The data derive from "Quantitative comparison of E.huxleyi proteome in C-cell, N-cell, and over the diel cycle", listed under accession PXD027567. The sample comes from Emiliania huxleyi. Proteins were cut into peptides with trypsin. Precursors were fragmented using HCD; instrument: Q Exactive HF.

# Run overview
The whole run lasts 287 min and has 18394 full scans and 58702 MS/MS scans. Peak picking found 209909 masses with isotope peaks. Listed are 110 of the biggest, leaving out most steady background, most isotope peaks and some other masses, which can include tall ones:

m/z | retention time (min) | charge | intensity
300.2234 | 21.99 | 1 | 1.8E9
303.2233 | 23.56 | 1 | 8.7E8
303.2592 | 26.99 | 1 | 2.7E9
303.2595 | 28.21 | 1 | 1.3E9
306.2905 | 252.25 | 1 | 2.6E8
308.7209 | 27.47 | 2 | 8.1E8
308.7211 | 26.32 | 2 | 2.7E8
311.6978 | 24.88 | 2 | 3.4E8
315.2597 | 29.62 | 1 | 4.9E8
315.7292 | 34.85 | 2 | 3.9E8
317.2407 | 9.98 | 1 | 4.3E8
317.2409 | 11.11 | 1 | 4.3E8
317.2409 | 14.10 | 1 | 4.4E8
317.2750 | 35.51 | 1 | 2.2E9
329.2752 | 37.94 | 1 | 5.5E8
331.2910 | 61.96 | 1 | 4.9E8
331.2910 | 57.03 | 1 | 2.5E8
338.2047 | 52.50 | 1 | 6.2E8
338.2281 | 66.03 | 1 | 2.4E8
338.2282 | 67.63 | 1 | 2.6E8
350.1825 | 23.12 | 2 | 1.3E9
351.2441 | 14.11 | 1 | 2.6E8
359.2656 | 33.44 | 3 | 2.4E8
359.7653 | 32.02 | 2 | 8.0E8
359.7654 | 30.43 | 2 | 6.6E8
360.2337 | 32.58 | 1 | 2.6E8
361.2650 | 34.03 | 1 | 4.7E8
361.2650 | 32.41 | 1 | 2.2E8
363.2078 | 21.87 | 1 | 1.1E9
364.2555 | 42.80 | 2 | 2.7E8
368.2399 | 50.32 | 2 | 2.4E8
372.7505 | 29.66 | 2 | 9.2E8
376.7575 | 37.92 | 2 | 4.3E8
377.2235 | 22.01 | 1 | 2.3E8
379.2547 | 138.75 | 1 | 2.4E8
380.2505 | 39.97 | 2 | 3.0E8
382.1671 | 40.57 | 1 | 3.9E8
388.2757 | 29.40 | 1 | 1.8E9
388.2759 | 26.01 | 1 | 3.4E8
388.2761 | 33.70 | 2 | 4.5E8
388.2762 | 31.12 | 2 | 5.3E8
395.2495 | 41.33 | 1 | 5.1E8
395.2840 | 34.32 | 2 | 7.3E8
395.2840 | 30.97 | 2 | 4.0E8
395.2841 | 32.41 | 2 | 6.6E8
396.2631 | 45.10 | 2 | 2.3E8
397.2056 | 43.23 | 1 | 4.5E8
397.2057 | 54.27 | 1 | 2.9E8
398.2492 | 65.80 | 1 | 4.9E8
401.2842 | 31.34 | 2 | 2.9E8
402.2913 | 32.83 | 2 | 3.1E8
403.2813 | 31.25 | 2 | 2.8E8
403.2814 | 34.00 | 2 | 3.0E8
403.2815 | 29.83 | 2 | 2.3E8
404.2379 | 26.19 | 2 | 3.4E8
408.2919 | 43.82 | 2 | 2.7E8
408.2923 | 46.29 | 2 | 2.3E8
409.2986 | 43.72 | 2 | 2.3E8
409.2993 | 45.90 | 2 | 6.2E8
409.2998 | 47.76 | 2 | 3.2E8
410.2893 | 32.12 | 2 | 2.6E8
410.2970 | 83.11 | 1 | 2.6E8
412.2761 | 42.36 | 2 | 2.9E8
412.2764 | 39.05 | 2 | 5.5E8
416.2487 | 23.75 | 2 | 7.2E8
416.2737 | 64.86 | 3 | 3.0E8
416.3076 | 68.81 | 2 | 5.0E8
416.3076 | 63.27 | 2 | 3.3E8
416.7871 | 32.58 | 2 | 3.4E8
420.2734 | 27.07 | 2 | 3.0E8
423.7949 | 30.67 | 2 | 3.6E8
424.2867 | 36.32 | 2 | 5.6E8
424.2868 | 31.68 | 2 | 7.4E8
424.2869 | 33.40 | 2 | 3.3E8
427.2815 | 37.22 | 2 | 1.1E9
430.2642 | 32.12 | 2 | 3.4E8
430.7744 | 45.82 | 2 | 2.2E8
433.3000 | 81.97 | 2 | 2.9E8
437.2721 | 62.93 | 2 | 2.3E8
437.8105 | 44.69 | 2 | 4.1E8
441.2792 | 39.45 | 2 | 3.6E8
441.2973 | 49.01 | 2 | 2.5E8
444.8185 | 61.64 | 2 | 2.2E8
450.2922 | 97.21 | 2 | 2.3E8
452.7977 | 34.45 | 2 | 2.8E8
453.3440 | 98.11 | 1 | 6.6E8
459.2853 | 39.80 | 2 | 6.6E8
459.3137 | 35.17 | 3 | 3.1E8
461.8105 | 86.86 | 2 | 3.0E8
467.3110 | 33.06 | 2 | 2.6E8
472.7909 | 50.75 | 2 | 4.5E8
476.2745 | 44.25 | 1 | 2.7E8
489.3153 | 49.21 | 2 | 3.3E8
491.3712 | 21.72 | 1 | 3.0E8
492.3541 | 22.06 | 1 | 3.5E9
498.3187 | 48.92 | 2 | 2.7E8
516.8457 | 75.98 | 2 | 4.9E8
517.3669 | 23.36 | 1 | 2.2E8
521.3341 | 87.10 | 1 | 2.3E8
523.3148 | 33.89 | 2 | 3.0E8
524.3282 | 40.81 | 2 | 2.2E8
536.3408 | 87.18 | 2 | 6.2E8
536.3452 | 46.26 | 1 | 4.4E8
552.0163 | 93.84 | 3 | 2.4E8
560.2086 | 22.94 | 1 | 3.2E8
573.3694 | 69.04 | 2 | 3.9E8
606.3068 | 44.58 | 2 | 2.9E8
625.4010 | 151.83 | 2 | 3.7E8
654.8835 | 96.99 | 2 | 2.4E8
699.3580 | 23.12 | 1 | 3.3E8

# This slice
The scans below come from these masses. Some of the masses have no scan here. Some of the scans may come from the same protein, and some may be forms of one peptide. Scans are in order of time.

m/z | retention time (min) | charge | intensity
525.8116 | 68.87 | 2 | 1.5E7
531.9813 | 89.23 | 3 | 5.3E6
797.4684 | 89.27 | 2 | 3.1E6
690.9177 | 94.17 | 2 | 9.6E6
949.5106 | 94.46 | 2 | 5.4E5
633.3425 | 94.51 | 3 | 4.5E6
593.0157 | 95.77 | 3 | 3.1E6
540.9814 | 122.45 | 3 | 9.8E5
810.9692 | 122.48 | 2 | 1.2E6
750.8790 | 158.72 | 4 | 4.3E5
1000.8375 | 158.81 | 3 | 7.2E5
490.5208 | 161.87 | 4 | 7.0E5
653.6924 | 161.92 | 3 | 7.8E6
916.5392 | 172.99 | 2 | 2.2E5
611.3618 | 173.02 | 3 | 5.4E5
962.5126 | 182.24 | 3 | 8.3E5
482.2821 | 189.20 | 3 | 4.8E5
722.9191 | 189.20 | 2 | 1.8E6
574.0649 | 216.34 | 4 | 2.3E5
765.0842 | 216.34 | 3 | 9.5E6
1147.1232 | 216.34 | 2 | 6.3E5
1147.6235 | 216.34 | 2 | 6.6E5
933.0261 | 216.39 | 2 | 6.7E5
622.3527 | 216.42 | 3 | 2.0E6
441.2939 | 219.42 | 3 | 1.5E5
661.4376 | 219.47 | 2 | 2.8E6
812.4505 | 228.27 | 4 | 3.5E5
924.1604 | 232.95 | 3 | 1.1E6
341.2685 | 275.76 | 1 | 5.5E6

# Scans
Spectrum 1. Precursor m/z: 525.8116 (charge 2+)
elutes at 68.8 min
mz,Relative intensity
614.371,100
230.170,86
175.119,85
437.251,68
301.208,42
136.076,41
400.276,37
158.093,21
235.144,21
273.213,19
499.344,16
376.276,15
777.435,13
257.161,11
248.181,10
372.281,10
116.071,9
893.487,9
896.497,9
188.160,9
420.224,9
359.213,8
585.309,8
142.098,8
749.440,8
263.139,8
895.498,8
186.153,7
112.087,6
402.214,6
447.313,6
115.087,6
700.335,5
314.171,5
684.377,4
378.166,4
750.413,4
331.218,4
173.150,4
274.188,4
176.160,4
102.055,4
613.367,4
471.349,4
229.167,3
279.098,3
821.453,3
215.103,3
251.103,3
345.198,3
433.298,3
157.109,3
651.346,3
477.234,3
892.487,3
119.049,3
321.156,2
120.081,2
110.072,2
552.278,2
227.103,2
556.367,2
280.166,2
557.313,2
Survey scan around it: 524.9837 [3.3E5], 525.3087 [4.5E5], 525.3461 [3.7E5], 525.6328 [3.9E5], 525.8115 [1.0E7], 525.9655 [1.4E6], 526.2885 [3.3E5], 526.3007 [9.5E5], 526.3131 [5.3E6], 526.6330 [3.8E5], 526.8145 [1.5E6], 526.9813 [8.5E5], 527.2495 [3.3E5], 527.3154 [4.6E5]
Possible identities:
  (tmt)-AVVDYVR [99%]
From: Pyruvate dehydrogenase E1, alpha subunit (EHUX00137_LOCUS46395, R1B9S2)
Fragment assignments:
m/z 175.119: y1
m/z 274.188: y2
m/z 437.251: y3
m/z 552.278: y4
m/z 651.346: y5
m/z 750.413: y6
m/z 301.208: b1
m/z 400.276: b2
m/z 499.344: b3
m/z 614.371: b4
m/z 777.435: b5
m/z 157.109: y1-H2O
m/z 158.093: y1-NH3
m/z 257.161: y2-NH3
m/z 420.224: y3-NH3
m/z 273.213: a1
m/z 372.281: a2
m/z 471.349: a3
m/z 749.440: a5
m/z 215.103: int VD
m/z 235.144: int YV-CO
m/z 251.103: int DY-CO
m/z 263.139: int YV
m/z 279.098: int DY
m/z 314.171: int VVD
m/z 378.166: int VDY
m/z 477.234: int VVDY
m/z 112.087: imm(R-NH3)
m/z 136.076: imm(Y)
m/z 230.170: cleaved tag

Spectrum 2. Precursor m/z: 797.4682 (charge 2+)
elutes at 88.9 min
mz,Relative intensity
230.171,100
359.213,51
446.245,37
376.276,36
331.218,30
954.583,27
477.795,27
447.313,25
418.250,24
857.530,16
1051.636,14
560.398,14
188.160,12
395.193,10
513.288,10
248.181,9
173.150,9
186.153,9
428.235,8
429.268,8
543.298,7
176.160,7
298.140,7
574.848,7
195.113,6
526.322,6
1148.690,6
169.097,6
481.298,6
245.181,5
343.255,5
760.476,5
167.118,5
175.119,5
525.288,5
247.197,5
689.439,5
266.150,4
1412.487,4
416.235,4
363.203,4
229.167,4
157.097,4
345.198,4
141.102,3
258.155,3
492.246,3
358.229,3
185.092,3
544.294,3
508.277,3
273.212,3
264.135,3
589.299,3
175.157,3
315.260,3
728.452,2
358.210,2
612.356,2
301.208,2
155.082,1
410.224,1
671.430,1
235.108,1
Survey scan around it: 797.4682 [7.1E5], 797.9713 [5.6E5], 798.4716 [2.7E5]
Possible identities:
  (tmt)-ESPPPPAELAK(tmt) [99%]
From: Pyruvate dehydrogenase E1, alpha subunit (EHUX00137_LOCUS46395, R1B9S2)
Fragment assignments:
m/z 376.276: y1
m/z 447.313: y2
m/z 560.398: y3
m/z 689.439: y4
m/z 760.476: y5
m/z 857.530: y6
m/z 429.268: y6²⁺
m/z 954.583: y7
m/z 477.795: y7²⁺
m/z 1051.636: y8
m/z 526.322: y8²⁺
m/z 1148.690: y9
m/z 574.848: y9²⁺
m/z 359.213: b1
m/z 446.245: b2
m/z 543.298: b3
m/z 671.430: y4-H2O
m/z 428.235: b2-H2O
m/z 525.288: b3-H2O
m/z 331.218: a1
m/z 418.250: a2
m/z 141.102: int PA-CO
m/z 157.097: int SP-CO
m/z 167.118: int PP-CO
m/z 169.097: int PA
m/z 185.092: int SP
m/z 195.113: int PP
m/z 266.150: int PPA
m/z 298.140: int PAE
m/z 363.203: int PPPA
m/z 395.193: int PPAE
m/z 492.246: int PPPAE
m/z 508.277: int PPAEL
m/z 589.299: int PPPPAE
m/z 230.171: cleaved tag

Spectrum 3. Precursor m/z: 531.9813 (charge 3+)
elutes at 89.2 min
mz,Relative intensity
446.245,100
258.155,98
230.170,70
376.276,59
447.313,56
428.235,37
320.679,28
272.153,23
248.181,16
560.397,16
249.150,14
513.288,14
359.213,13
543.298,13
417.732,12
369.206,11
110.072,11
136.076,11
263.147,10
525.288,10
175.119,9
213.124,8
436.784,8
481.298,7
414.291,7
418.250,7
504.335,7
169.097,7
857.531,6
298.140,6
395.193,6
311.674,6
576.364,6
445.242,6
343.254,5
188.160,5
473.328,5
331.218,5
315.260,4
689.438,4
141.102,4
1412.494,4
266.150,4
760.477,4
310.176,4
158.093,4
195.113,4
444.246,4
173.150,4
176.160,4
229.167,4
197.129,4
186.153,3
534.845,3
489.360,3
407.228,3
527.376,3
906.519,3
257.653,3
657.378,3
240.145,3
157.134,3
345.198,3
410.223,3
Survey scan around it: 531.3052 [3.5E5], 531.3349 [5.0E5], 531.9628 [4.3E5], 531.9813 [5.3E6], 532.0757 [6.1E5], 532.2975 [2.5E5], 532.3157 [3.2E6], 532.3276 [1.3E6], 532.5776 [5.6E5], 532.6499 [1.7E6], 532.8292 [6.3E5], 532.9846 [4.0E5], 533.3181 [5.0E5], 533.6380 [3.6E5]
Same neutral mass as scan 2, in a different charge state and at about the same time. Shared peaks include scan 2's b2, b3, y1, y2, y3, y4, y5 and y6.
Possible identities:
  (tmt)-ESPPPPAELAK(tmt) [99%]
From: Pyruvate dehydrogenase E1, alpha subunit (EHUX00137_LOCUS46395, R1B9S2)
Fragment assignments:
m/z 376.276: y1
m/z 447.313: y2
m/z 560.397: y3
m/z 689.438: y4
m/z 760.477: y5
m/z 857.531: y6
m/z 359.213: b1
m/z 446.245: b2
m/z 543.298: b3
m/z 428.235: b2-H2O
m/z 525.288: b3-H2O
m/z 331.218: a1
m/z 418.250: a2
m/z 266.150: int PPA
m/z 298.140: int PAE
m/z 395.193: int PPAE
m/z 230.170: cleaved tag

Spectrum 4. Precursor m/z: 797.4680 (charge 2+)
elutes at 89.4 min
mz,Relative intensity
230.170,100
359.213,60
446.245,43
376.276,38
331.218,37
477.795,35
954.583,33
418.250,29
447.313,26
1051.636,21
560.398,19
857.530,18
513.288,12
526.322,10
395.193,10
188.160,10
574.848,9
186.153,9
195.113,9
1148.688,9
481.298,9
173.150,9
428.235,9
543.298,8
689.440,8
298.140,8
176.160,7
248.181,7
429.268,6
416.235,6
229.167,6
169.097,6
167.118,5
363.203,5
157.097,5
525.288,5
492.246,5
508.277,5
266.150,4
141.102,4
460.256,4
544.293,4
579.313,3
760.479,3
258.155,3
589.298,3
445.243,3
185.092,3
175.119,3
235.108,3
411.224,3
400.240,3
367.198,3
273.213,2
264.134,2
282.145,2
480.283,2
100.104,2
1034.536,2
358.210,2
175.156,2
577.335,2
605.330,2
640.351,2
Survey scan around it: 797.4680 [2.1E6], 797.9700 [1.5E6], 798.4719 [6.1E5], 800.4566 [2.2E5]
The same precursor as scan 2. Shared peaks include scan 2's y6, y6²⁺, y7, y7²⁺, y8, y8²⁺, y9 and y9²⁺.
Possible identities:
  (tmt)-ESPPPPAELAK(tmt) [99%]
From: Pyruvate dehydrogenase E1, alpha subunit (EHUX00137_LOCUS46395, R1B9S2)
Fragment assignments:
m/z 376.276: y1
m/z 447.313: y2
m/z 560.398: y3
m/z 689.440: y4
m/z 760.479: y5
m/z 857.530: y6
m/z 429.268: y6²⁺
m/z 954.583: y7
m/z 477.795: y7²⁺
m/z 1051.636: y8
m/z 526.322: y8²⁺
m/z 1148.688: y9
m/z 574.848: y9²⁺
m/z 359.213: b1
m/z 446.245: b2
m/z 543.298: b3
m/z 640.351: b4
m/z 1034.536: b8
m/z 428.235: b2-H2O
m/z 525.288: b3-H2O
m/z 331.218: a1
m/z 418.250: a2
m/z 141.102: int PA-CO
m/z 157.097: int SP-CO
m/z 167.118: int PP-CO
m/z 169.097: int PA
m/z 185.092: int SP
m/z 195.113: int PP
m/z 264.134: int SPP-H2O
m/z 266.150: int PPA
m/z 282.145: int SPP
m/z 298.140: int PAE
m/z 363.203: int PPPA
m/z 395.193: int PPAE
m/z 411.224: int PAEL
m/z 460.256: int PPPPA
m/z 492.246: int PPPAE
m/z 508.277: int PPAEL
m/z 579.313: int PPAELA
m/z 589.298: int PPPPAE
m/z 605.330: int PPPAEL
m/z 230.170: cleaved tag

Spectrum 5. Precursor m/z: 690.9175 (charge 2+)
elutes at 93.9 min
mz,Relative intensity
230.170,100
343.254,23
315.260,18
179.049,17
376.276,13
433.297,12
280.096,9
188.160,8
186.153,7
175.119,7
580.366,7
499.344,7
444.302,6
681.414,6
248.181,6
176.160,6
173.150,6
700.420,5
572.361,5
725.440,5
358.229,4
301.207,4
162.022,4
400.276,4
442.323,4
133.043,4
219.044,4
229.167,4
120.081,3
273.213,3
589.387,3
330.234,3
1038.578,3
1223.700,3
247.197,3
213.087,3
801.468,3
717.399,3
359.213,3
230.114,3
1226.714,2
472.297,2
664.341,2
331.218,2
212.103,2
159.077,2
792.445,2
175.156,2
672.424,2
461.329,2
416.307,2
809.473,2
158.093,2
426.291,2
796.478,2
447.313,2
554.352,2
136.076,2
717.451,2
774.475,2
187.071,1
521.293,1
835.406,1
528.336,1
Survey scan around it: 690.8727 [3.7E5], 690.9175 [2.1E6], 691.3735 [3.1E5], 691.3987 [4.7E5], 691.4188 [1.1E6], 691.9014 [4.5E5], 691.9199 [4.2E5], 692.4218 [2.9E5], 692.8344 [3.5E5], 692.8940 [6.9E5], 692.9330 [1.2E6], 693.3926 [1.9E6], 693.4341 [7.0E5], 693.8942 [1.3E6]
Possible identities:
  (tmt)-LTQQTFGK(tmt) [99%]
From: Pyruvate dehydrogenase E1, alpha subunit (EHUX00137_LOCUS46395, R1B9S2)
Fragment assignments:
m/z 376.276: y1
m/z 433.297: y2
m/z 580.366: y3
m/z 681.414: y4
m/z 809.473: y5
m/z 1038.578: y7
m/z 343.254: b1
m/z 444.302: b2
m/z 572.361: b3
m/z 700.420: b4
m/z 801.468: b5
m/z 792.445: y5-NH3
m/z 426.291: b2-H2O
m/z 554.352: b3-H2O
m/z 315.260: a1
m/z 416.307: a2
m/z 672.424: a4
m/z 120.081: imm(F)
m/z 230.170: cleaved tag

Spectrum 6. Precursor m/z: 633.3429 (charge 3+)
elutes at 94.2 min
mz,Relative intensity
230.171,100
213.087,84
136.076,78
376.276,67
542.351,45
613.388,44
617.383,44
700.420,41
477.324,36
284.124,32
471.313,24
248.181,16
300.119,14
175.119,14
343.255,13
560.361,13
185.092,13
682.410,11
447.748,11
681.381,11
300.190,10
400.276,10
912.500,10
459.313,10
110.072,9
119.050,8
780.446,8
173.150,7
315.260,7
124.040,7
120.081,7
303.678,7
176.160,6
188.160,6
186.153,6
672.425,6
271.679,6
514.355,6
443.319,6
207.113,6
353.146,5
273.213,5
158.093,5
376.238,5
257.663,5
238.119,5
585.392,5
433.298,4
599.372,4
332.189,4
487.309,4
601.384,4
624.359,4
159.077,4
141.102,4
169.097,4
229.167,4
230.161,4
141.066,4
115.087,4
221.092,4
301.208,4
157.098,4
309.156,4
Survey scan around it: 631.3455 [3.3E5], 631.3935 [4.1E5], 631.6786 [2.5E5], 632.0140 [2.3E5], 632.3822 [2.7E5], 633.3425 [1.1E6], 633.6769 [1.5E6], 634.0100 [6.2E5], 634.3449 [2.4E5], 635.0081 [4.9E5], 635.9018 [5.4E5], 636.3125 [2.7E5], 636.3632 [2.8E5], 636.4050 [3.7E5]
Possible identities:
  (tmt)-IGAAASPDAAYGM(ox)TK(tmt) [99%]
From: Pyruvate dehydrogenase E1, alpha subunit (EHUX00137_LOCUS46395, R1B9S2)
Fragment assignments:
m/z 376.276: y1
m/z 477.324: y2
m/z 624.359: y3
m/z 681.381: y4
m/z 343.255: b1
m/z 400.276: b2
m/z 471.313: b3
m/z 542.351: b4
m/z 613.388: b5
m/z 700.420: b6
m/z 912.500: b8
m/z 459.313: y2-H2O
m/z 230.161: y2-H2O²⁺
m/z 560.361: y3-CH4SO
m/z 303.678: y3-H2O²⁺
m/z 617.383: y4-CH4SO
m/z 332.189: y4-H2O²⁺
m/z 780.446: y5-CH4SO
m/z 682.410: b6-H2O
m/z 315.260: a1
m/z 443.319: a3
m/z 514.355: a4
m/z 585.392: a5
m/z 672.425: a6
m/z 141.066: int AS-H2O
m/z 157.098: int SP-CO
m/z 159.077: int AS
m/z 185.092: int SP
m/z 213.087: int PD
m/z 221.092: int YG
m/z 284.124: int PDA
m/z 300.119: int SPD
m/z 136.076: imm(Y)
m/z 230.171: cleaved tag

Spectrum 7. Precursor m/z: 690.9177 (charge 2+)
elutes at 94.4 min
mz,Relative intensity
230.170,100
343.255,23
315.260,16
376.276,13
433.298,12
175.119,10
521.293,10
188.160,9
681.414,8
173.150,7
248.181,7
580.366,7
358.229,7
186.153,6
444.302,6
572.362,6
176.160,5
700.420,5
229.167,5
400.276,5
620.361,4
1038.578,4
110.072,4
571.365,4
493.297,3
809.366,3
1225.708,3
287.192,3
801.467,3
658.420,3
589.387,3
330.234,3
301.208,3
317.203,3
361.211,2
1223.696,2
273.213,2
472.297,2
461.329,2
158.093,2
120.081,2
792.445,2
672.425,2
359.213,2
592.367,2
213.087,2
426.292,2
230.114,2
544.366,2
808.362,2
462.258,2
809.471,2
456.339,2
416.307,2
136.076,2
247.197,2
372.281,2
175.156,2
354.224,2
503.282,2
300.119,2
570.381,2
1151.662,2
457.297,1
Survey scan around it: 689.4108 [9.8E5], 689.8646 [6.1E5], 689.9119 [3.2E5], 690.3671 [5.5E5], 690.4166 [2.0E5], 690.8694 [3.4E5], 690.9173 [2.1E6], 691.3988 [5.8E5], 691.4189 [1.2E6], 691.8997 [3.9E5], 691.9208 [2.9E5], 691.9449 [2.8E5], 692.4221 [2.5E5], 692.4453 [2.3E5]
Same precursor as scan 5. The peaks in common include scan 5's b4, b5, y1, y2, y3, y4, y5 and y7.
Possible identities:
  (tmt)-LTQQTFGK(tmt) [99%]
From: Pyruvate dehydrogenase E1, alpha subunit (EHUX00137_LOCUS46395, R1B9S2)
Fragment assignments:
m/z 376.276: y1
m/z 433.298: y2
m/z 580.366: y3
m/z 681.414: y4
m/z 809.471: y5
m/z 1038.578: y7
m/z 343.255: b1
m/z 444.302: b2
m/z 572.362: b3
m/z 700.420: b4
m/z 801.467: b5
m/z 792.445: y5-NH3
m/z 426.292: b2-H2O
m/z 315.260: a1
m/z 416.307: a2
m/z 544.366: a3
m/z 672.425: a4
m/z 120.081: imm(F)
m/z 230.170: cleaved tag

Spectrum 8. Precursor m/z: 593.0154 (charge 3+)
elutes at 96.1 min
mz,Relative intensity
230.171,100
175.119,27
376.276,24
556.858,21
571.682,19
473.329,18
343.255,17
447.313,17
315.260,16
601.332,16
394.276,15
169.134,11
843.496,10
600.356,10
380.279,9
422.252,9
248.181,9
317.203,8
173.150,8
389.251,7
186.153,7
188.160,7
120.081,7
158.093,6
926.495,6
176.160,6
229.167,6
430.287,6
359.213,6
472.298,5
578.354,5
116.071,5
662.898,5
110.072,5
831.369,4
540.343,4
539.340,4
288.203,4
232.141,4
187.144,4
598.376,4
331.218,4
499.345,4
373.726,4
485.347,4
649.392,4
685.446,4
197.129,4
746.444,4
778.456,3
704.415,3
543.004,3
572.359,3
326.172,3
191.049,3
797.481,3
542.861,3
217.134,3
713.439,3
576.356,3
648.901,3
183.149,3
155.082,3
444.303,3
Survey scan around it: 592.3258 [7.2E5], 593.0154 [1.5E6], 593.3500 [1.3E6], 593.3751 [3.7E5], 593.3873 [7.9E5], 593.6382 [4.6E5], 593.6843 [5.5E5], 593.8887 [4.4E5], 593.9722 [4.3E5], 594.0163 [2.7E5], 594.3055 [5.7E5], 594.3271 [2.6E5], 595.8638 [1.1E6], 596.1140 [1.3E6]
Possible identities:
  (tmt)-SLK(tmt)PLDM(ox)ETIR [90%]
From: Pyruvate dehydrogenase E1, alpha subunit (EHUX00137_LOCUS46395, R1B9S2)
Fragment assignments:
m/z 175.119: y1
m/z 288.203: y2
m/z 389.251: y3
m/z 317.203: b1
m/z 430.287: b2
m/z 394.276: b3²⁺
m/z 499.345: b5²⁺
m/z 556.858: b6²⁺
m/z 158.093: y1-NH3
m/z 601.332: y5-CH4SO
m/z 926.495: y8-CH4SO
m/z 571.682: precursor-CH4SO³⁺
m/z 230.171: cleaved tag

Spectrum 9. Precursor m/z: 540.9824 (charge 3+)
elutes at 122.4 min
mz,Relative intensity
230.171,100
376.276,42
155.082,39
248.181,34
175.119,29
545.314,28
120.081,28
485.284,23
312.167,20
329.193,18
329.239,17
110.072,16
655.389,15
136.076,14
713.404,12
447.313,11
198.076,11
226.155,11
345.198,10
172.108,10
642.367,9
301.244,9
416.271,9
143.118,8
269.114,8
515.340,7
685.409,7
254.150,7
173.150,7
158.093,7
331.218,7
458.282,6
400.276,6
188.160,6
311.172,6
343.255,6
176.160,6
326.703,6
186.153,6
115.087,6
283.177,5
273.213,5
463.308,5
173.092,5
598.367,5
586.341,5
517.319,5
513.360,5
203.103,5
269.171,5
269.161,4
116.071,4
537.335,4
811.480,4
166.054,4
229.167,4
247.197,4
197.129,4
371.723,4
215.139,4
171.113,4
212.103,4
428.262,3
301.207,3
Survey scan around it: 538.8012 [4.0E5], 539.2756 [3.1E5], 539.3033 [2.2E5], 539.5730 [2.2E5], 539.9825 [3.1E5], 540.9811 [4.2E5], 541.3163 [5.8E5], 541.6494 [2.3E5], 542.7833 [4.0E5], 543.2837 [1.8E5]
Possible identities:
  (tmt)-VSEPAPGVGLGVPGR [99%]
From: Ketosynthase family 3 (KS3) domain-containing protein (EHUX00137_LOCUS30754, A0A7S3T1Z9)
Fragment assignments:
m/z 175.119: y1
m/z 329.193: y3
m/z 428.262: y4
m/z 485.284: y5
m/z 598.367: y6
m/z 655.389: y7
m/z 811.480: y9
m/z 329.239: b1
m/z 416.271: b2
m/z 545.314: b3
m/z 642.367: b4
m/z 713.404: b5
m/z 158.093: y1-NH3
m/z 312.167: y3-NH3
m/z 301.244: a1
m/z 517.319: a3
m/z 685.409: a5
m/z 254.150: int PGV
m/z 311.172: int PGVG
m/z 230.171: cleaved tag

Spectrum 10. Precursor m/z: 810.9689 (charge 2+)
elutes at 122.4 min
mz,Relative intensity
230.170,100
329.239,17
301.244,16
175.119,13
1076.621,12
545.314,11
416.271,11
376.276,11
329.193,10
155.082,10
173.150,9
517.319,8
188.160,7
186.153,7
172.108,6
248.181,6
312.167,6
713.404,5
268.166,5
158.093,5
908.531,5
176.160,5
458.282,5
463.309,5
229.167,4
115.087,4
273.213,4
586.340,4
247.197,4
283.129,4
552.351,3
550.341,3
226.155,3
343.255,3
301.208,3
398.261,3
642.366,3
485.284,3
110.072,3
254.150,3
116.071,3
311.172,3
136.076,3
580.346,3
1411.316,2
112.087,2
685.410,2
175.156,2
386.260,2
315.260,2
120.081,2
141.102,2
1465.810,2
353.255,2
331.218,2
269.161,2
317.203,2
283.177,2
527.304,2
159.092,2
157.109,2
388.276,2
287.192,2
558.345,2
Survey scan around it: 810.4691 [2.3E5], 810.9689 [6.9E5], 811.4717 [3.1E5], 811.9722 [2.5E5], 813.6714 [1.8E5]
The same neutral mass as scan 9, at another charge and at about the same time. The peaks in common include scan 9's b1, b2, b3, b4, b5, y1, y3 and y5.
Possible identities:
  (tmt)-VSEPAPGVGLGVPGR [99%]
From: Ketosynthase family 3 (KS3) domain-containing protein (EHUX00137_LOCUS30754, A0A7S3T1Z9)
Fragment assignments:
m/z 175.119: y1
m/z 329.193: y3
m/z 485.284: y5
m/z 908.531: y10
m/z 1076.621: y12
m/z 329.239: b1
m/z 416.271: b2
m/z 545.314: b3
m/z 642.366: b4
m/z 713.404: b5
m/z 157.109: y1-H2O
m/z 158.093: y1-NH3
m/z 312.167: y3-NH3
m/z 398.261: b2-H2O
m/z 527.304: b3-H2O
m/z 301.244: a1
m/z 388.276: a2
m/z 517.319: a3
m/z 685.410: a5
m/z 254.150: int PGV
m/z 311.172: int PGVG
m/z 112.087: imm(R-NH3)
m/z 230.170: cleaved tag

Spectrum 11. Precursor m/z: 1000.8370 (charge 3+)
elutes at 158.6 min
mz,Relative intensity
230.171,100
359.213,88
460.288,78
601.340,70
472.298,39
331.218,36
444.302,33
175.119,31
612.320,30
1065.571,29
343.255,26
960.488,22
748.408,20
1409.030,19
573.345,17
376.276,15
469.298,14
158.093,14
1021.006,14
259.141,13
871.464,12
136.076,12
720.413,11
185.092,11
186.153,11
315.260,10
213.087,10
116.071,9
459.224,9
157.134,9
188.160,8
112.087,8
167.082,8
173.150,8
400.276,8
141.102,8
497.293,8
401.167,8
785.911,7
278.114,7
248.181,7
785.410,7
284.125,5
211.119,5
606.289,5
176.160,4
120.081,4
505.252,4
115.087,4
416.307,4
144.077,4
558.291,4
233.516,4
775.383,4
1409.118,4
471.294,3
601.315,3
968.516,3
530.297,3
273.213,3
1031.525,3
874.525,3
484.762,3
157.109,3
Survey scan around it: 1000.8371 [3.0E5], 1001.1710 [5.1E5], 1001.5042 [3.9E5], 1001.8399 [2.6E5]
Possible identities:
  (tmt)-ELEFPDAPSTDYNARPPPAGADAITR [90%]
From: Pyruvate dehydrogenase E1, alpha subunit (EHUX00137_LOCUS46395, R1B9S2)
Fragment assignments:
m/z 175.119: y1
m/z 460.288: y4
m/z 871.464: y9
m/z 968.516: y10
m/z 484.762: y10²⁺
m/z 1065.571: y11
m/z 785.410: y15²⁺
m/z 1021.006: y20²⁺
m/z 359.213: b1
m/z 472.298: b2
m/z 601.340: b3
m/z 748.408: b4
m/z 960.488: b6
m/z 1031.525: b7
m/z 157.109: y1-H2O
m/z 158.093: y1-NH3
m/z 259.141: y2-NH3
m/z 558.291: y5-NH3
m/z 331.218: a1
m/z 444.302: a2
m/z 573.345: a3
m/z 720.413: a4
m/z 167.082: int PS-H2O
m/z 185.092: int PS
m/z 213.087: int PD
m/z 278.114: int YN
m/z 284.125: int PDA
m/z 401.167: int PSTD
m/z 505.252: int YNAR
m/z 112.087: imm(R-NH3)
m/z 120.081: imm(F)
m/z 136.076: imm(Y)
m/z 230.171: cleaved tag
m/z 785.911: y15²⁺ iso1

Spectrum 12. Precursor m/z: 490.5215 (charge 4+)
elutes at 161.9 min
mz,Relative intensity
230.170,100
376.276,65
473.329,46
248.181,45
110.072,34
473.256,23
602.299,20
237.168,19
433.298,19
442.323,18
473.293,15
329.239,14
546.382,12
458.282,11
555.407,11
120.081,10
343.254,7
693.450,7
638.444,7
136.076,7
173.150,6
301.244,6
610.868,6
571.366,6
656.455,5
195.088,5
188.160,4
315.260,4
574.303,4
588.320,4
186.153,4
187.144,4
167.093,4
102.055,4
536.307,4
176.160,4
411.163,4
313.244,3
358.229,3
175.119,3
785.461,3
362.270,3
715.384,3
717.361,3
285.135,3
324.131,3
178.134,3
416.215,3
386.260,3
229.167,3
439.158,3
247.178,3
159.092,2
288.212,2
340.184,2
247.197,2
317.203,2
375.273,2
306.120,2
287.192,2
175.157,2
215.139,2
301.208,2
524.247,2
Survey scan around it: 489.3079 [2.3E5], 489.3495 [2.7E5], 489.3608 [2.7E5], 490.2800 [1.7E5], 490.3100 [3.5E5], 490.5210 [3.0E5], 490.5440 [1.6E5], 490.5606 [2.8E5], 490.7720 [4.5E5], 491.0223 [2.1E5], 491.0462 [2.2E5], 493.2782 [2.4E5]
Possible identities:
  (tmt)-GADEIIDEGHFLGK(tmt) [99%]
From: Pyruvate dehydrogenase E1, alpha subunit (EHUX00137_LOCUS46395, R1B9S2)
Fragment assignments:
m/z 376.276: y1
m/z 433.298: y2
m/z 546.382: y3
m/z 693.450: y4
m/z 287.192: b1
m/z 358.229: b2
m/z 473.256: b3
m/z 602.299: b4
m/z 715.384: b5
m/z 574.303: a4
m/z 306.120: int EGH-H2O
m/z 324.131: int EGH
m/z 439.158: int DEGH
m/z 102.055: imm(E)
m/z 110.072: imm(H)
m/z 120.081: imm(F)
m/z 230.170: cleaved tag

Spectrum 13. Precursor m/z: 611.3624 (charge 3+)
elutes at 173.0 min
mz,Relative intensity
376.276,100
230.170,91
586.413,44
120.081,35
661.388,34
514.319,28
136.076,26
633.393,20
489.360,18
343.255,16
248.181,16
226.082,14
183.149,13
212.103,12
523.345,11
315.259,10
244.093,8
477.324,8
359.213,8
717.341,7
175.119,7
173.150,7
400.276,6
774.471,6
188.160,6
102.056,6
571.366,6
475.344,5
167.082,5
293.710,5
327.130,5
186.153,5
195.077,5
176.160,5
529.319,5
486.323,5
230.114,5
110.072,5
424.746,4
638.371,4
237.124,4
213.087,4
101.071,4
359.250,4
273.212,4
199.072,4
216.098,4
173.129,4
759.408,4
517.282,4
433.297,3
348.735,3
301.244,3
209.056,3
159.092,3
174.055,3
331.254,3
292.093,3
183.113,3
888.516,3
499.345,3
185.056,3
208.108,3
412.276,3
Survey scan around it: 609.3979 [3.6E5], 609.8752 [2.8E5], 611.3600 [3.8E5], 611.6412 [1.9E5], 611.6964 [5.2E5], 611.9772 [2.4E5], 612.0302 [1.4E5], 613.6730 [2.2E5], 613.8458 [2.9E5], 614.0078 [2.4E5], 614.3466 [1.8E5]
Possible identities:
  (tmt)-LGNFINETQPIK(tmt) [99%]
From: Uncharacterized protein (EMIHUDRAFT_212513, R1DRT9)
Fragment assignments:
m/z 376.276: y1
m/z 489.360: y2
m/z 586.413: y3
m/z 293.710: y3²⁺
m/z 343.255: b1
m/z 400.276: b2
m/z 514.319: b3
m/z 661.388: b4
m/z 774.471: b5
m/z 888.516: b6
m/z 359.250: y1-NH3
m/z 315.259: a1
m/z 486.323: a3
m/z 633.393: a4
m/z 212.103: int TQ-H2O
m/z 216.098: int NE-CO
m/z 226.082: int NE-H2O
m/z 230.114: int TQ
m/z 244.093: int NE
m/z 101.071: imm(Q)
m/z 102.056: imm(E)
m/z 120.081: imm(F)
m/z 230.170: cleaved tag

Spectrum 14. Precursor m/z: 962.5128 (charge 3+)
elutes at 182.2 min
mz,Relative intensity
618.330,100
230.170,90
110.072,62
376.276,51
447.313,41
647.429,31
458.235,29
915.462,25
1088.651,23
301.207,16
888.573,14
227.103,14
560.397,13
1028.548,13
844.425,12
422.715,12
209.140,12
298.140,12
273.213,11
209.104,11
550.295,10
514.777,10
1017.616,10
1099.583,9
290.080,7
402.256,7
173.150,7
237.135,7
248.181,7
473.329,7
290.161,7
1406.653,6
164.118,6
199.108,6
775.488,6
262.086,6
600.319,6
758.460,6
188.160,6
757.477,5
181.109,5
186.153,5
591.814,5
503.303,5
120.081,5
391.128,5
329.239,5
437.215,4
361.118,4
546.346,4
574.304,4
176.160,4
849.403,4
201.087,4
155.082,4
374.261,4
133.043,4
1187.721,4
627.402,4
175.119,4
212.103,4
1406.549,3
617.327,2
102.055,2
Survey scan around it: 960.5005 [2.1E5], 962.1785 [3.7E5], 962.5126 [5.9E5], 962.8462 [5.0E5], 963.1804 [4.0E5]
Possible identities:
  (tmt)-ATTDPEALATC(cam)EAHVAELQSLAK(tmt) selected as M+1 [99%]
From: Pyruvate dehydrogenase E1, alpha subunit (EHUX00137_LOCUS46395, R1B9S2)
Fragment assignments:
m/z 376.276: y1
m/z 447.313: y2
m/z 560.397: y3
m/z 647.429: y4
m/z 775.488: y5
m/z 888.573: y6
m/z 1017.616: y7
m/z 1088.651: y8
m/z 1187.721: y9
m/z 301.207: b1
m/z 402.256: b2
m/z 503.303: b3
m/z 618.330: b4
m/z 844.425: b6
m/z 915.462: b7
m/z 1028.548: b8
m/z 1099.583: b9
m/z 849.403: b14²⁺
m/z 757.477: y5-H2O
m/z 758.460: y5-NH3
m/z 600.319: b4-H2O
m/z 273.213: a1
m/z 374.261: a2
m/z 181.109: int AH-CO
m/z 199.108: int PE-CO
m/z 201.087: int EA
m/z 209.104: int AH
m/z 209.140: int HV-CO
m/z 227.103: int PE
m/z 237.135: int HV
m/z 262.086: int TC(cam)
m/z 290.080: int C(cam)E
m/z 298.140: int PEA
m/z 361.118: int C(cam)EA
m/z 391.128: int TC(cam)E
m/z 437.215: int EAHV
m/z 102.055: imm(E)
m/z 110.072: imm(H)
m/z 133.043: imm(C(cam))
m/z 230.170: cleaved tag

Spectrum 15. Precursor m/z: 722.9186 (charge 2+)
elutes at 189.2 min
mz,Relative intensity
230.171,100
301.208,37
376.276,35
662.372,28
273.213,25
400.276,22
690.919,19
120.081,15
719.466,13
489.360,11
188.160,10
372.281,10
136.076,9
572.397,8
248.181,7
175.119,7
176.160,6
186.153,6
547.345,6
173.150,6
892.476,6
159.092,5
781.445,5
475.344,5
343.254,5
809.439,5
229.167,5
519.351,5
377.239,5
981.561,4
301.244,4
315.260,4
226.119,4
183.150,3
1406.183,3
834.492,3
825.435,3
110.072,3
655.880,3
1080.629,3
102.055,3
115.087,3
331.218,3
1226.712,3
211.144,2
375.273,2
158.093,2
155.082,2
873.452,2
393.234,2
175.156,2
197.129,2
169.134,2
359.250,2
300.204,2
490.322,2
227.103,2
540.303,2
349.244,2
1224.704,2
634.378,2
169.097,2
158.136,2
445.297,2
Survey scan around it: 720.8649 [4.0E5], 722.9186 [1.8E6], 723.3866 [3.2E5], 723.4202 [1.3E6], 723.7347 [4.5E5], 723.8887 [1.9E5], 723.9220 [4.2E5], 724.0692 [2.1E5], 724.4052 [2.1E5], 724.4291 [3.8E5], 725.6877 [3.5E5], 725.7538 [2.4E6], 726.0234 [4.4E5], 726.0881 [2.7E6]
Possible identities:
  (tmt)-AVFDFM(ox)LK(tmt) [95%]
From: Pyruvate dehydrogenase E1, alpha subunit (EHUX00137_LOCUS46395, R1B9S2)
Fragment assignments:
m/z 376.276: y1
m/z 489.360: y2
m/z 301.208: b1
m/z 400.276: b2
m/z 547.345: b3
m/z 662.372: b4
m/z 809.439: b5
m/z 359.250: y1-NH3
m/z 572.397: y3-CH4SO
m/z 719.466: y4-CH4SO
m/z 834.492: y5-CH4SO
m/z 981.561: y6-CH4SO
m/z 1080.629: y7-CH4SO
m/z 892.476: b6-CH4SO
m/z 273.213: a1
m/z 372.281: a2
m/z 519.351: a3
m/z 634.378: a4
m/z 781.445: a5
m/z 690.919: precursor-CH4SO²⁺
m/z 120.081: imm(F)
m/z 230.171: cleaved tag

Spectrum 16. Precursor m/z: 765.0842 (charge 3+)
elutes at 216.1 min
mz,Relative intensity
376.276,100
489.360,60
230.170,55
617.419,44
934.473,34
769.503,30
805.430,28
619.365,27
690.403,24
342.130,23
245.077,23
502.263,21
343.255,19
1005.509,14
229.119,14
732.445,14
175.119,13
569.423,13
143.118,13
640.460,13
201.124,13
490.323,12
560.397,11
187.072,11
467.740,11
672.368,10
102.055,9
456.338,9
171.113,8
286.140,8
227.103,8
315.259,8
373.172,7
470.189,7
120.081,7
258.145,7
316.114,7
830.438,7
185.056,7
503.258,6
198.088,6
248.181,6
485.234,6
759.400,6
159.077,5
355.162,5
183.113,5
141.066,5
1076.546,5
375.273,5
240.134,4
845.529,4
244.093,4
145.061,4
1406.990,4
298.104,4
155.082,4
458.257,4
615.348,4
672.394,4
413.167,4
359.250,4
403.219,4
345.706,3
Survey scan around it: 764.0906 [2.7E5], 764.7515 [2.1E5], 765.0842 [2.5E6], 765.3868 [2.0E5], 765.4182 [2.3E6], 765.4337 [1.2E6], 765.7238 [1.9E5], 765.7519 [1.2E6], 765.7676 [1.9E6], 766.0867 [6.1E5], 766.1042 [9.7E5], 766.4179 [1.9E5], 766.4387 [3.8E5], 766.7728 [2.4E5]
Possible identities:
  (tmt)-LFEADEAASGLDLDGALK(tmt) [99%]
From: Pyruvate dehydrogenase E1, alpha subunit (EHUX00137_LOCUS46395, R1B9S2)
Fragment assignments:
m/z 376.276: y1
m/z 489.360: y2
m/z 560.397: y3
m/z 617.419: y4
m/z 732.445: y5
m/z 845.529: y6
m/z 343.255: b1
m/z 490.323: b2
m/z 619.365: b3
m/z 690.403: b4
m/z 805.430: b5
m/z 934.473: b6
m/z 1005.509: b7
m/z 1076.546: b8
m/z 359.250: y1-NH3
m/z 672.394: b4-H2O
m/z 315.259: a1
m/z 759.400: precursor-NH3³⁺
m/z 141.066: int AS-H2O
m/z 143.118: int GL-CO
m/z 145.061: int SG
m/z 159.077: int AS
m/z 171.113: int GL
m/z 187.072: int AD
m/z 201.124: int LD-CO
m/z 229.119: int LD
m/z 240.134: int SGL-H2O
m/z 244.093: int DGA
m/z 245.077: int DE
m/z 258.145: int SGL
m/z 286.140: int GLD
m/z 298.104: int EAD-H2O
m/z 316.114: int EAD
m/z 373.172: int SGLD
m/z 102.055: imm(E)
m/z 120.081: imm(F)
m/z 230.170: cleaved tag

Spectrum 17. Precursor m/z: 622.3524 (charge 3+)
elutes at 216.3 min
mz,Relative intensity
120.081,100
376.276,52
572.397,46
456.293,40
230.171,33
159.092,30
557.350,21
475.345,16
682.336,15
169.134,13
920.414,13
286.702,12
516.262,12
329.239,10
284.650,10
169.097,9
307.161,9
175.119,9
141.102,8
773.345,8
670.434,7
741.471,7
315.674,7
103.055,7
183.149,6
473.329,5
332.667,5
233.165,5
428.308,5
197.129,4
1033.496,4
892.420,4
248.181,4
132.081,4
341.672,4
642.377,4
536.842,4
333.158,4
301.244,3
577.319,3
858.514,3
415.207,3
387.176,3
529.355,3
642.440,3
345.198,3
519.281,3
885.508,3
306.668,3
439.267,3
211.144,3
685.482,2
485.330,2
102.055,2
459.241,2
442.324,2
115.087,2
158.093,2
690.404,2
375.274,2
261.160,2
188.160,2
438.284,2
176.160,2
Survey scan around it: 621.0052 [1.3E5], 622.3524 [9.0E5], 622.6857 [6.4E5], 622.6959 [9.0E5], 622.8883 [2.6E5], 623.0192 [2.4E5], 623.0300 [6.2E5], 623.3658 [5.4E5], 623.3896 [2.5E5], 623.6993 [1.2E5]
Possible identities:
  (tmt)-DNGPC(cam)FLFLPVK(tmt) [99%]
From: Pyruvate dehydrogenase E1, alpha subunit (EHUX00137_LOCUS46395, R1B9S2)
Fragment assignments:
m/z 376.276: y1
m/z 475.345: y2
m/z 572.397: y3
m/z 286.702: y3²⁺
m/z 685.482: y4
m/z 345.198: b1
m/z 459.241: b2
m/z 516.262: b3
m/z 773.345: b5
m/z 920.414: b6
m/z 1033.496: b7
m/z 892.420: a6
m/z 169.134: int PV-CO
m/z 183.149: int LP-CO
m/z 197.129: int PV
m/z 211.144: int LP
m/z 233.165: int FL-CO
m/z 261.160: int FL
m/z 120.081: imm(F)
m/z 230.171: cleaved tag
Likely also present: (tmt)-VVEIAPAWSLDPALR/3 at m/z 622.70, with y1 175.119, b2 428.308, y4 456.293, b3 557.350, b4 670.434, b5 741.471

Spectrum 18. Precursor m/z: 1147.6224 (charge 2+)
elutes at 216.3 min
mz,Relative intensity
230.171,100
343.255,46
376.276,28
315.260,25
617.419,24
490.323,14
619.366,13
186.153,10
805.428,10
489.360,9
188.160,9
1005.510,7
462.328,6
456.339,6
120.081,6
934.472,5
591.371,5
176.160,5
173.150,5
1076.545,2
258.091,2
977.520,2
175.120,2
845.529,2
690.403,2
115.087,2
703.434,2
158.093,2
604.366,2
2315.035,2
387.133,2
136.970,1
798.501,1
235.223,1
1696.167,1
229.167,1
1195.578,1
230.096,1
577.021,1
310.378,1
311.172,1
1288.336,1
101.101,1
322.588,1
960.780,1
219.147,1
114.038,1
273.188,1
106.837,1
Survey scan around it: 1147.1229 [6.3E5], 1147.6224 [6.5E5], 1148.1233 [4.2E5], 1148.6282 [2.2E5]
Possible identities:
  (tmt)-LFEADEAASGLDLDGALK(tmt) selected as M+1 [99%]
From: Pyruvate dehydrogenase E1, alpha subunit (EHUX00137_LOCUS46395, R1B9S2)
Fragment assignments:
m/z 376.276: y1
m/z 489.360: y2
m/z 617.419: y4
m/z 845.529: y6
m/z 343.255: b1
m/z 490.323: b2
m/z 619.366: b3
m/z 690.403: b4
m/z 805.428: b5
m/z 934.472: b6
m/z 1005.510: b7
m/z 1076.545: b8
m/z 315.260: a1
m/z 462.328: a2
m/z 591.371: a3
m/z 977.520: a7
m/z 120.081: imm(F)
m/z 230.171: cleaved tag

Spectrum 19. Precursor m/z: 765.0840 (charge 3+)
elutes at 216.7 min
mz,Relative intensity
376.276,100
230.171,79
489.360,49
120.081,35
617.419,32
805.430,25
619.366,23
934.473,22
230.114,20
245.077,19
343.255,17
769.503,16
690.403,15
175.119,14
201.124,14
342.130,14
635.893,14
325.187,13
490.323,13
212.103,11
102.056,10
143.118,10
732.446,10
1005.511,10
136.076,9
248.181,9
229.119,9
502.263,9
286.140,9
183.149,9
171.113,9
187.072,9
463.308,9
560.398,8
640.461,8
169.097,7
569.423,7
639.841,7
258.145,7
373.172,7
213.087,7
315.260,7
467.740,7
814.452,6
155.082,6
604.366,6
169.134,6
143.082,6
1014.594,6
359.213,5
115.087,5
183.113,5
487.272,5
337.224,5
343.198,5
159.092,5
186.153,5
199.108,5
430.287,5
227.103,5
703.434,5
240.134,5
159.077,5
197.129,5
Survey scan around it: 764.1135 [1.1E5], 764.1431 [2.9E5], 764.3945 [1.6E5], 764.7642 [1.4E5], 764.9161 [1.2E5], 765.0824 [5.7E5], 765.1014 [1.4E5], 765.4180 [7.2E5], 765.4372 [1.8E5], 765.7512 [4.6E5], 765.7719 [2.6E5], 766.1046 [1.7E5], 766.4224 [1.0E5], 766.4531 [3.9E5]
Same precursor as scan 16. Shared peaks include that scan's b5, b6, b7, y1, y2, y3, y4 and y5.
Possible identities:
  (tmt)-LFEADEAASGLDLDGALK(tmt) [99%]
From: Pyruvate dehydrogenase E1, alpha subunit (EHUX00137_LOCUS46395, R1B9S2)
Fragment assignments:
m/z 376.276: y1
m/z 489.360: y2
m/z 560.398: y3
m/z 617.419: y4
m/z 732.446: y5
m/z 343.255: b1
m/z 490.323: b2
m/z 619.366: b3
m/z 690.403: b4
m/z 805.430: b5
m/z 934.473: b6
m/z 1005.511: b7
m/z 315.260: a1
m/z 115.087: int AA-CO
m/z 143.082: int AA
m/z 143.118: int GL-CO
m/z 159.077: int AS
m/z 171.113: int GL
m/z 187.072: int AD
m/z 201.124: int LD-CO
m/z 212.103: int AAS-H2O
m/z 229.119: int LD
m/z 230.114: int AAS
m/z 240.134: int SGL-H2O
m/z 245.077: int DE
m/z 258.145: int SGL
m/z 286.140: int GLD
m/z 373.172: int SGLD
m/z 102.056: imm(E)
m/z 120.081: imm(F)
m/z 230.171: cleaved tag

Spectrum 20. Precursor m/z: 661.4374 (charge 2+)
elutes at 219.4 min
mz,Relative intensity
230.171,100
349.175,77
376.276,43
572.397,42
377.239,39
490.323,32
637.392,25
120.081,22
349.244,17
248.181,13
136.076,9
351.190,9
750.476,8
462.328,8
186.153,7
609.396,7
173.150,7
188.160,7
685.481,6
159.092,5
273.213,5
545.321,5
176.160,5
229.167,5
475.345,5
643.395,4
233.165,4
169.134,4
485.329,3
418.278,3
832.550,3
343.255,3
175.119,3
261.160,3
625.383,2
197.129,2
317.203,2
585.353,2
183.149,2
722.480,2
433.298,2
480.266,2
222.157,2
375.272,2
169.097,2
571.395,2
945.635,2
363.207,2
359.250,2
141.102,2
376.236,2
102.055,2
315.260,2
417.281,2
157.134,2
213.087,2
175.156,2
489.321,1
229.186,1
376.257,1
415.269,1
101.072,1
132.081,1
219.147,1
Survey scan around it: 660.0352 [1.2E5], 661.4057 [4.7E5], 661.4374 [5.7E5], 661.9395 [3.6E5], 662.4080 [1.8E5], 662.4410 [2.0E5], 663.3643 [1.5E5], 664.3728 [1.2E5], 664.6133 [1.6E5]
Compared with scan 17, the neutral mass is about 543.18 Da lighter. Recurring here: that scan's y1, y2, y3 and y4. Moved by the same mass: scan 17's b6 to 377.239 (b1 here), b7 to 490.323 (b2 here).
Possible identities:
  (tmt)-FLFLPVK(tmt) [99%]
From: Pyruvate dehydrogenase E1, alpha subunit (EHUX00137_LOCUS46395, R1B9S2)
Fragment assignments:
m/z 376.276: y1
m/z 475.345: y2
m/z 572.397: y3
m/z 685.481: y4
m/z 832.550: y5
m/z 945.635: y6
m/z 377.239: b1
m/z 490.323: b2
m/z 637.392: b3
m/z 750.476: b4
m/z 359.250: y1-NH3
m/z 349.244: a1
m/z 462.328: a2
m/z 609.396: a3
m/z 722.480: a4
m/z 169.134: int PV-CO
m/z 197.129: int PV
m/z 233.165: int LF-CO
m/z 261.160: int LF
m/z 120.081: imm(F)
m/z 230.171: cleaved tag

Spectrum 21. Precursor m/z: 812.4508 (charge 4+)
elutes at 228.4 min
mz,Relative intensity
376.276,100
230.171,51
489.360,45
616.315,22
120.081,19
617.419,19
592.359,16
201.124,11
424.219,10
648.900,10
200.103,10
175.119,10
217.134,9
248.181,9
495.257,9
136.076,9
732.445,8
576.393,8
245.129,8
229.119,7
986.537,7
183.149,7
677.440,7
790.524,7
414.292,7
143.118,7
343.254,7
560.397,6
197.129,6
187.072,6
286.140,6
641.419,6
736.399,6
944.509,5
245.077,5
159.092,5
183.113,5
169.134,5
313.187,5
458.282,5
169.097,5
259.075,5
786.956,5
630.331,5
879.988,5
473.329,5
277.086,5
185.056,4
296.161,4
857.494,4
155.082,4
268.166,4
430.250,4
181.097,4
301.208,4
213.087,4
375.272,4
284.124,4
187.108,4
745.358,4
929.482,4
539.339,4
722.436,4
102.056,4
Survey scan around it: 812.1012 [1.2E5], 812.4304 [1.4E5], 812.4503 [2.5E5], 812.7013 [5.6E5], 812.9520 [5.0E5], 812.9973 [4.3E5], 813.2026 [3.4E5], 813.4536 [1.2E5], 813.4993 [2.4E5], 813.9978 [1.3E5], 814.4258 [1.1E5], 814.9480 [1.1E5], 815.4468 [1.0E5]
Against scan 16, this peptide measures about 953.54 Da heavier. The peaks in common include that scan's y1, y2, y3, y4 and y5.
Possible identities:
  (tmt)-AEADPIK(tmt)LFEADEAASGLDLDGALK(tmt) [99%]
From: Pyruvate dehydrogenase E1, alpha subunit (EHUX00137_LOCUS46395, R1B9S2)
Fragment assignments:
m/z 376.276: y1
m/z 489.360: y2
m/z 560.397: y3
m/z 617.419: y4
m/z 732.445: y5
m/z 301.208: b1
m/z 430.250: b2
m/z 616.315: b4
m/z 592.359: b7²⁺
m/z 648.900: b8²⁺
m/z 722.436: b9²⁺
m/z 786.956: b10²⁺
m/z 879.988: b12²⁺
m/z 944.509: b13²⁺
m/z 736.399: y13-NH3²⁺
m/z 187.072: int AD
m/z 201.124: int LD-CO
m/z 213.087: int DP
m/z 229.119: int LD
m/z 245.077: int DE
m/z 284.124: int ADP
m/z 286.140: int GLD
m/z 102.056: imm(E)
m/z 120.081: imm(F)
m/z 230.171: cleaved tag

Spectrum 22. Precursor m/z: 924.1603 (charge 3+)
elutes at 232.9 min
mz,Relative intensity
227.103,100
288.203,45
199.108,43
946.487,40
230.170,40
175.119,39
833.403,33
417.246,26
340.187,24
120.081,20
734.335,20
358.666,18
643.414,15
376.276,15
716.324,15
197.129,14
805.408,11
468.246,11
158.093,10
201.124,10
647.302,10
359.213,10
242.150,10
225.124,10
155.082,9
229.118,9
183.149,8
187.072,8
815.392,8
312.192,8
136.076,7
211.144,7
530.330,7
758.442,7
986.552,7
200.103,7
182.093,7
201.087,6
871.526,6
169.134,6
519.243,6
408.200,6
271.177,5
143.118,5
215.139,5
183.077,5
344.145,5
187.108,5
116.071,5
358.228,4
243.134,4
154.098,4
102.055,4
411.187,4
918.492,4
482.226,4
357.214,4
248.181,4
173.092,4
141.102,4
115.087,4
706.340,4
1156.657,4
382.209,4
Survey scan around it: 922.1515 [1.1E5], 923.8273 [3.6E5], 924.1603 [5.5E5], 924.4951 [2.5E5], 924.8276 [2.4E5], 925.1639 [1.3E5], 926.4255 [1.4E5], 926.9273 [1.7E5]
Possible identities:
  (tmt)-EC(cam)QSVLPEIQAEGLDIDLIELR selected as M+1 [99%]
From: Pyruvate dehydrogenase E1, alpha subunit (EHUX00137_LOCUS46395, R1B9S2)
Fragment assignments:
m/z 175.119: y1
m/z 288.203: y2
m/z 417.246: y3
m/z 530.330: y4
m/z 643.414: y5
m/z 758.442: y6
m/z 871.526: y7
m/z 986.552: y8
m/z 1156.657: y10
m/z 359.213: b1
m/z 519.243: b2
m/z 647.302: b3
m/z 734.335: b4
m/z 833.403: b5
m/z 946.487: b6
m/z 158.093: y1-NH3
m/z 271.177: y2-NH3
m/z 716.324: b4-H2O
m/z 815.392: b5-H2O
m/z 706.340: a4
m/z 805.408: a5
m/z 918.492: a6
m/z 340.187: int LPE
m/z 344.145: int DID
m/z 468.246: int PEIQ
m/z 102.055: imm(E)
m/z 230.170: cleaved tag

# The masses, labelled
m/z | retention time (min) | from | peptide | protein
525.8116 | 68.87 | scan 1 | (tmt)-AVVDYVR | Pyruvate dehydrogenase E1, alpha subunit (R1B9S2)
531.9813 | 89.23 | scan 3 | (tmt)-ESPPPPAELAK(tmt) | Pyruvate dehydrogenase E1, alpha subunit (R1B9S2)
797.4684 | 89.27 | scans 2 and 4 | (tmt)-ESPPPPAELAK(tmt) | Pyruvate dehydrogenase E1, alpha subunit (R1B9S2)
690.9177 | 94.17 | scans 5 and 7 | (tmt)-LTQQTFGK(tmt) | Pyruvate dehydrogenase E1, alpha subunit (R1B9S2)
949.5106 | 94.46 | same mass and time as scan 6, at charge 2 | (tmt)-IGAAASPDAAYGM(ox)TK(tmt) | Pyruvate dehydrogenase E1, alpha subunit (R1B9S2)
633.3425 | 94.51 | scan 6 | (tmt)-IGAAASPDAAYGM(ox)TK(tmt) | Pyruvate dehydrogenase E1, alpha subunit (R1B9S2)
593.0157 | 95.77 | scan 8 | (tmt)-SLK(tmt)PLDM(ox)ETIR | Pyruvate dehydrogenase E1, alpha subunit (R1B9S2)
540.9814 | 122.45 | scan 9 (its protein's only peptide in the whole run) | (tmt)-VSEPAPGVGLGVPGR | Ketosynthase family 3 (KS3) domain-containing protein (A0A7S3T1Z9) (rests on one peptide)
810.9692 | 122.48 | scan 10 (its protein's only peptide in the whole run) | (tmt)-VSEPAPGVGLGVPGR | Ketosynthase family 3 (KS3) domain-containing protein (A0A7S3T1Z9) (rests on one peptide)
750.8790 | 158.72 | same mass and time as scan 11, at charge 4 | (tmt)-ELEFPDAPSTDYNARPPPAGADAITR | Pyruvate dehydrogenase E1, alpha subunit (R1B9S2)
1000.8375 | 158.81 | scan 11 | (tmt)-ELEFPDAPSTDYNARPPPAGADAITR | Pyruvate dehydrogenase E1, alpha subunit (R1B9S2)
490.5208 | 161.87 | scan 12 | (tmt)-GADEIIDEGHFLGK(tmt) | Pyruvate dehydrogenase E1, alpha subunit (R1B9S2)
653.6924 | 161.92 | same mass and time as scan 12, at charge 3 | (tmt)-GADEIIDEGHFLGK(tmt) | Pyruvate dehydrogenase E1, alpha subunit (R1B9S2)
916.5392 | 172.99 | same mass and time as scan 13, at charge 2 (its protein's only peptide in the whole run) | (tmt)-LGNFINETQPIK(tmt) | Uncharacterized protein (R1DRT9) (rests on one peptide)
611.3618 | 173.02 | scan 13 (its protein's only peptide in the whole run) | (tmt)-LGNFINETQPIK(tmt) | Uncharacterized protein (R1DRT9) (rests on one peptide)
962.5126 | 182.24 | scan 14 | (tmt)-ATTDPEALATC(cam)EAHVAELQSLAK(tmt) selected as M+1 | Pyruvate dehydrogenase E1, alpha subunit (R1B9S2)
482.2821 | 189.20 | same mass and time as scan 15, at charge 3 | (tmt)-AVFDFM(ox)LK(tmt) | Pyruvate dehydrogenase E1, alpha subunit (R1B9S2)
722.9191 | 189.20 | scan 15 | (tmt)-AVFDFM(ox)LK(tmt) | Pyruvate dehydrogenase E1, alpha subunit (R1B9S2)
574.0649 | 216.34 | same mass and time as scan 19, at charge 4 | (tmt)-LFEADEAASGLDLDGALK(tmt) | Pyruvate dehydrogenase E1, alpha subunit (R1B9S2)
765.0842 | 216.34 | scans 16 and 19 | (tmt)-LFEADEAASGLDLDGALK(tmt) | Pyruvate dehydrogenase E1, alpha subunit (R1B9S2)
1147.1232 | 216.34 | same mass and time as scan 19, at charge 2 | (tmt)-LFEADEAASGLDLDGALK(tmt) | Pyruvate dehydrogenase E1, alpha subunit (R1B9S2)
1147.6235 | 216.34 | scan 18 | (tmt)-LFEADEAASGLDLDGALK(tmt) selected as M+1 | Pyruvate dehydrogenase E1, alpha subunit (R1B9S2)
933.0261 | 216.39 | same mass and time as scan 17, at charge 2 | (tmt)-DNGPC(cam)FLFLPVK(tmt) | Pyruvate dehydrogenase E1, alpha subunit (R1B9S2)
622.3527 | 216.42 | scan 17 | (tmt)-DNGPC(cam)FLFLPVK(tmt) | Pyruvate dehydrogenase E1, alpha subunit (R1B9S2)
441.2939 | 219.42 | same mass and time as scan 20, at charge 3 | (tmt)-FLFLPVK(tmt) | Pyruvate dehydrogenase E1, alpha subunit (R1B9S2)
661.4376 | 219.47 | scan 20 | (tmt)-FLFLPVK(tmt) | Pyruvate dehydrogenase E1, alpha subunit (R1B9S2)
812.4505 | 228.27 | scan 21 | (tmt)-AEADPIK(tmt)LFEADEAASGLDLDGALK(tmt) | Pyruvate dehydrogenase E1, alpha subunit (R1B9S2)
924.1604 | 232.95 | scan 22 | (tmt)-EC(cam)QSVLPEIQAEGLDIDLIELR selected as M+1 | Pyruvate dehydrogenase E1, alpha subunit (R1B9S2)
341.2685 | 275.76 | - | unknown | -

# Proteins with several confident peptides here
- Scans 1, 2, 3, 4, 5, 6, 7, 8, 11, 12, 14, 15, 16, 17, 18, 19, 20, 21 and 22: 14 peptides of Pyruvate dehydrogenase E1, alpha subunit (EHUX00137_LOCUS46395, R1B9S2). These scans cover residues 325-331, 368-392, 407-466, 508-515, 518-531, 611-625, 630-641, 689-721 and 792-799 of its 801 residues.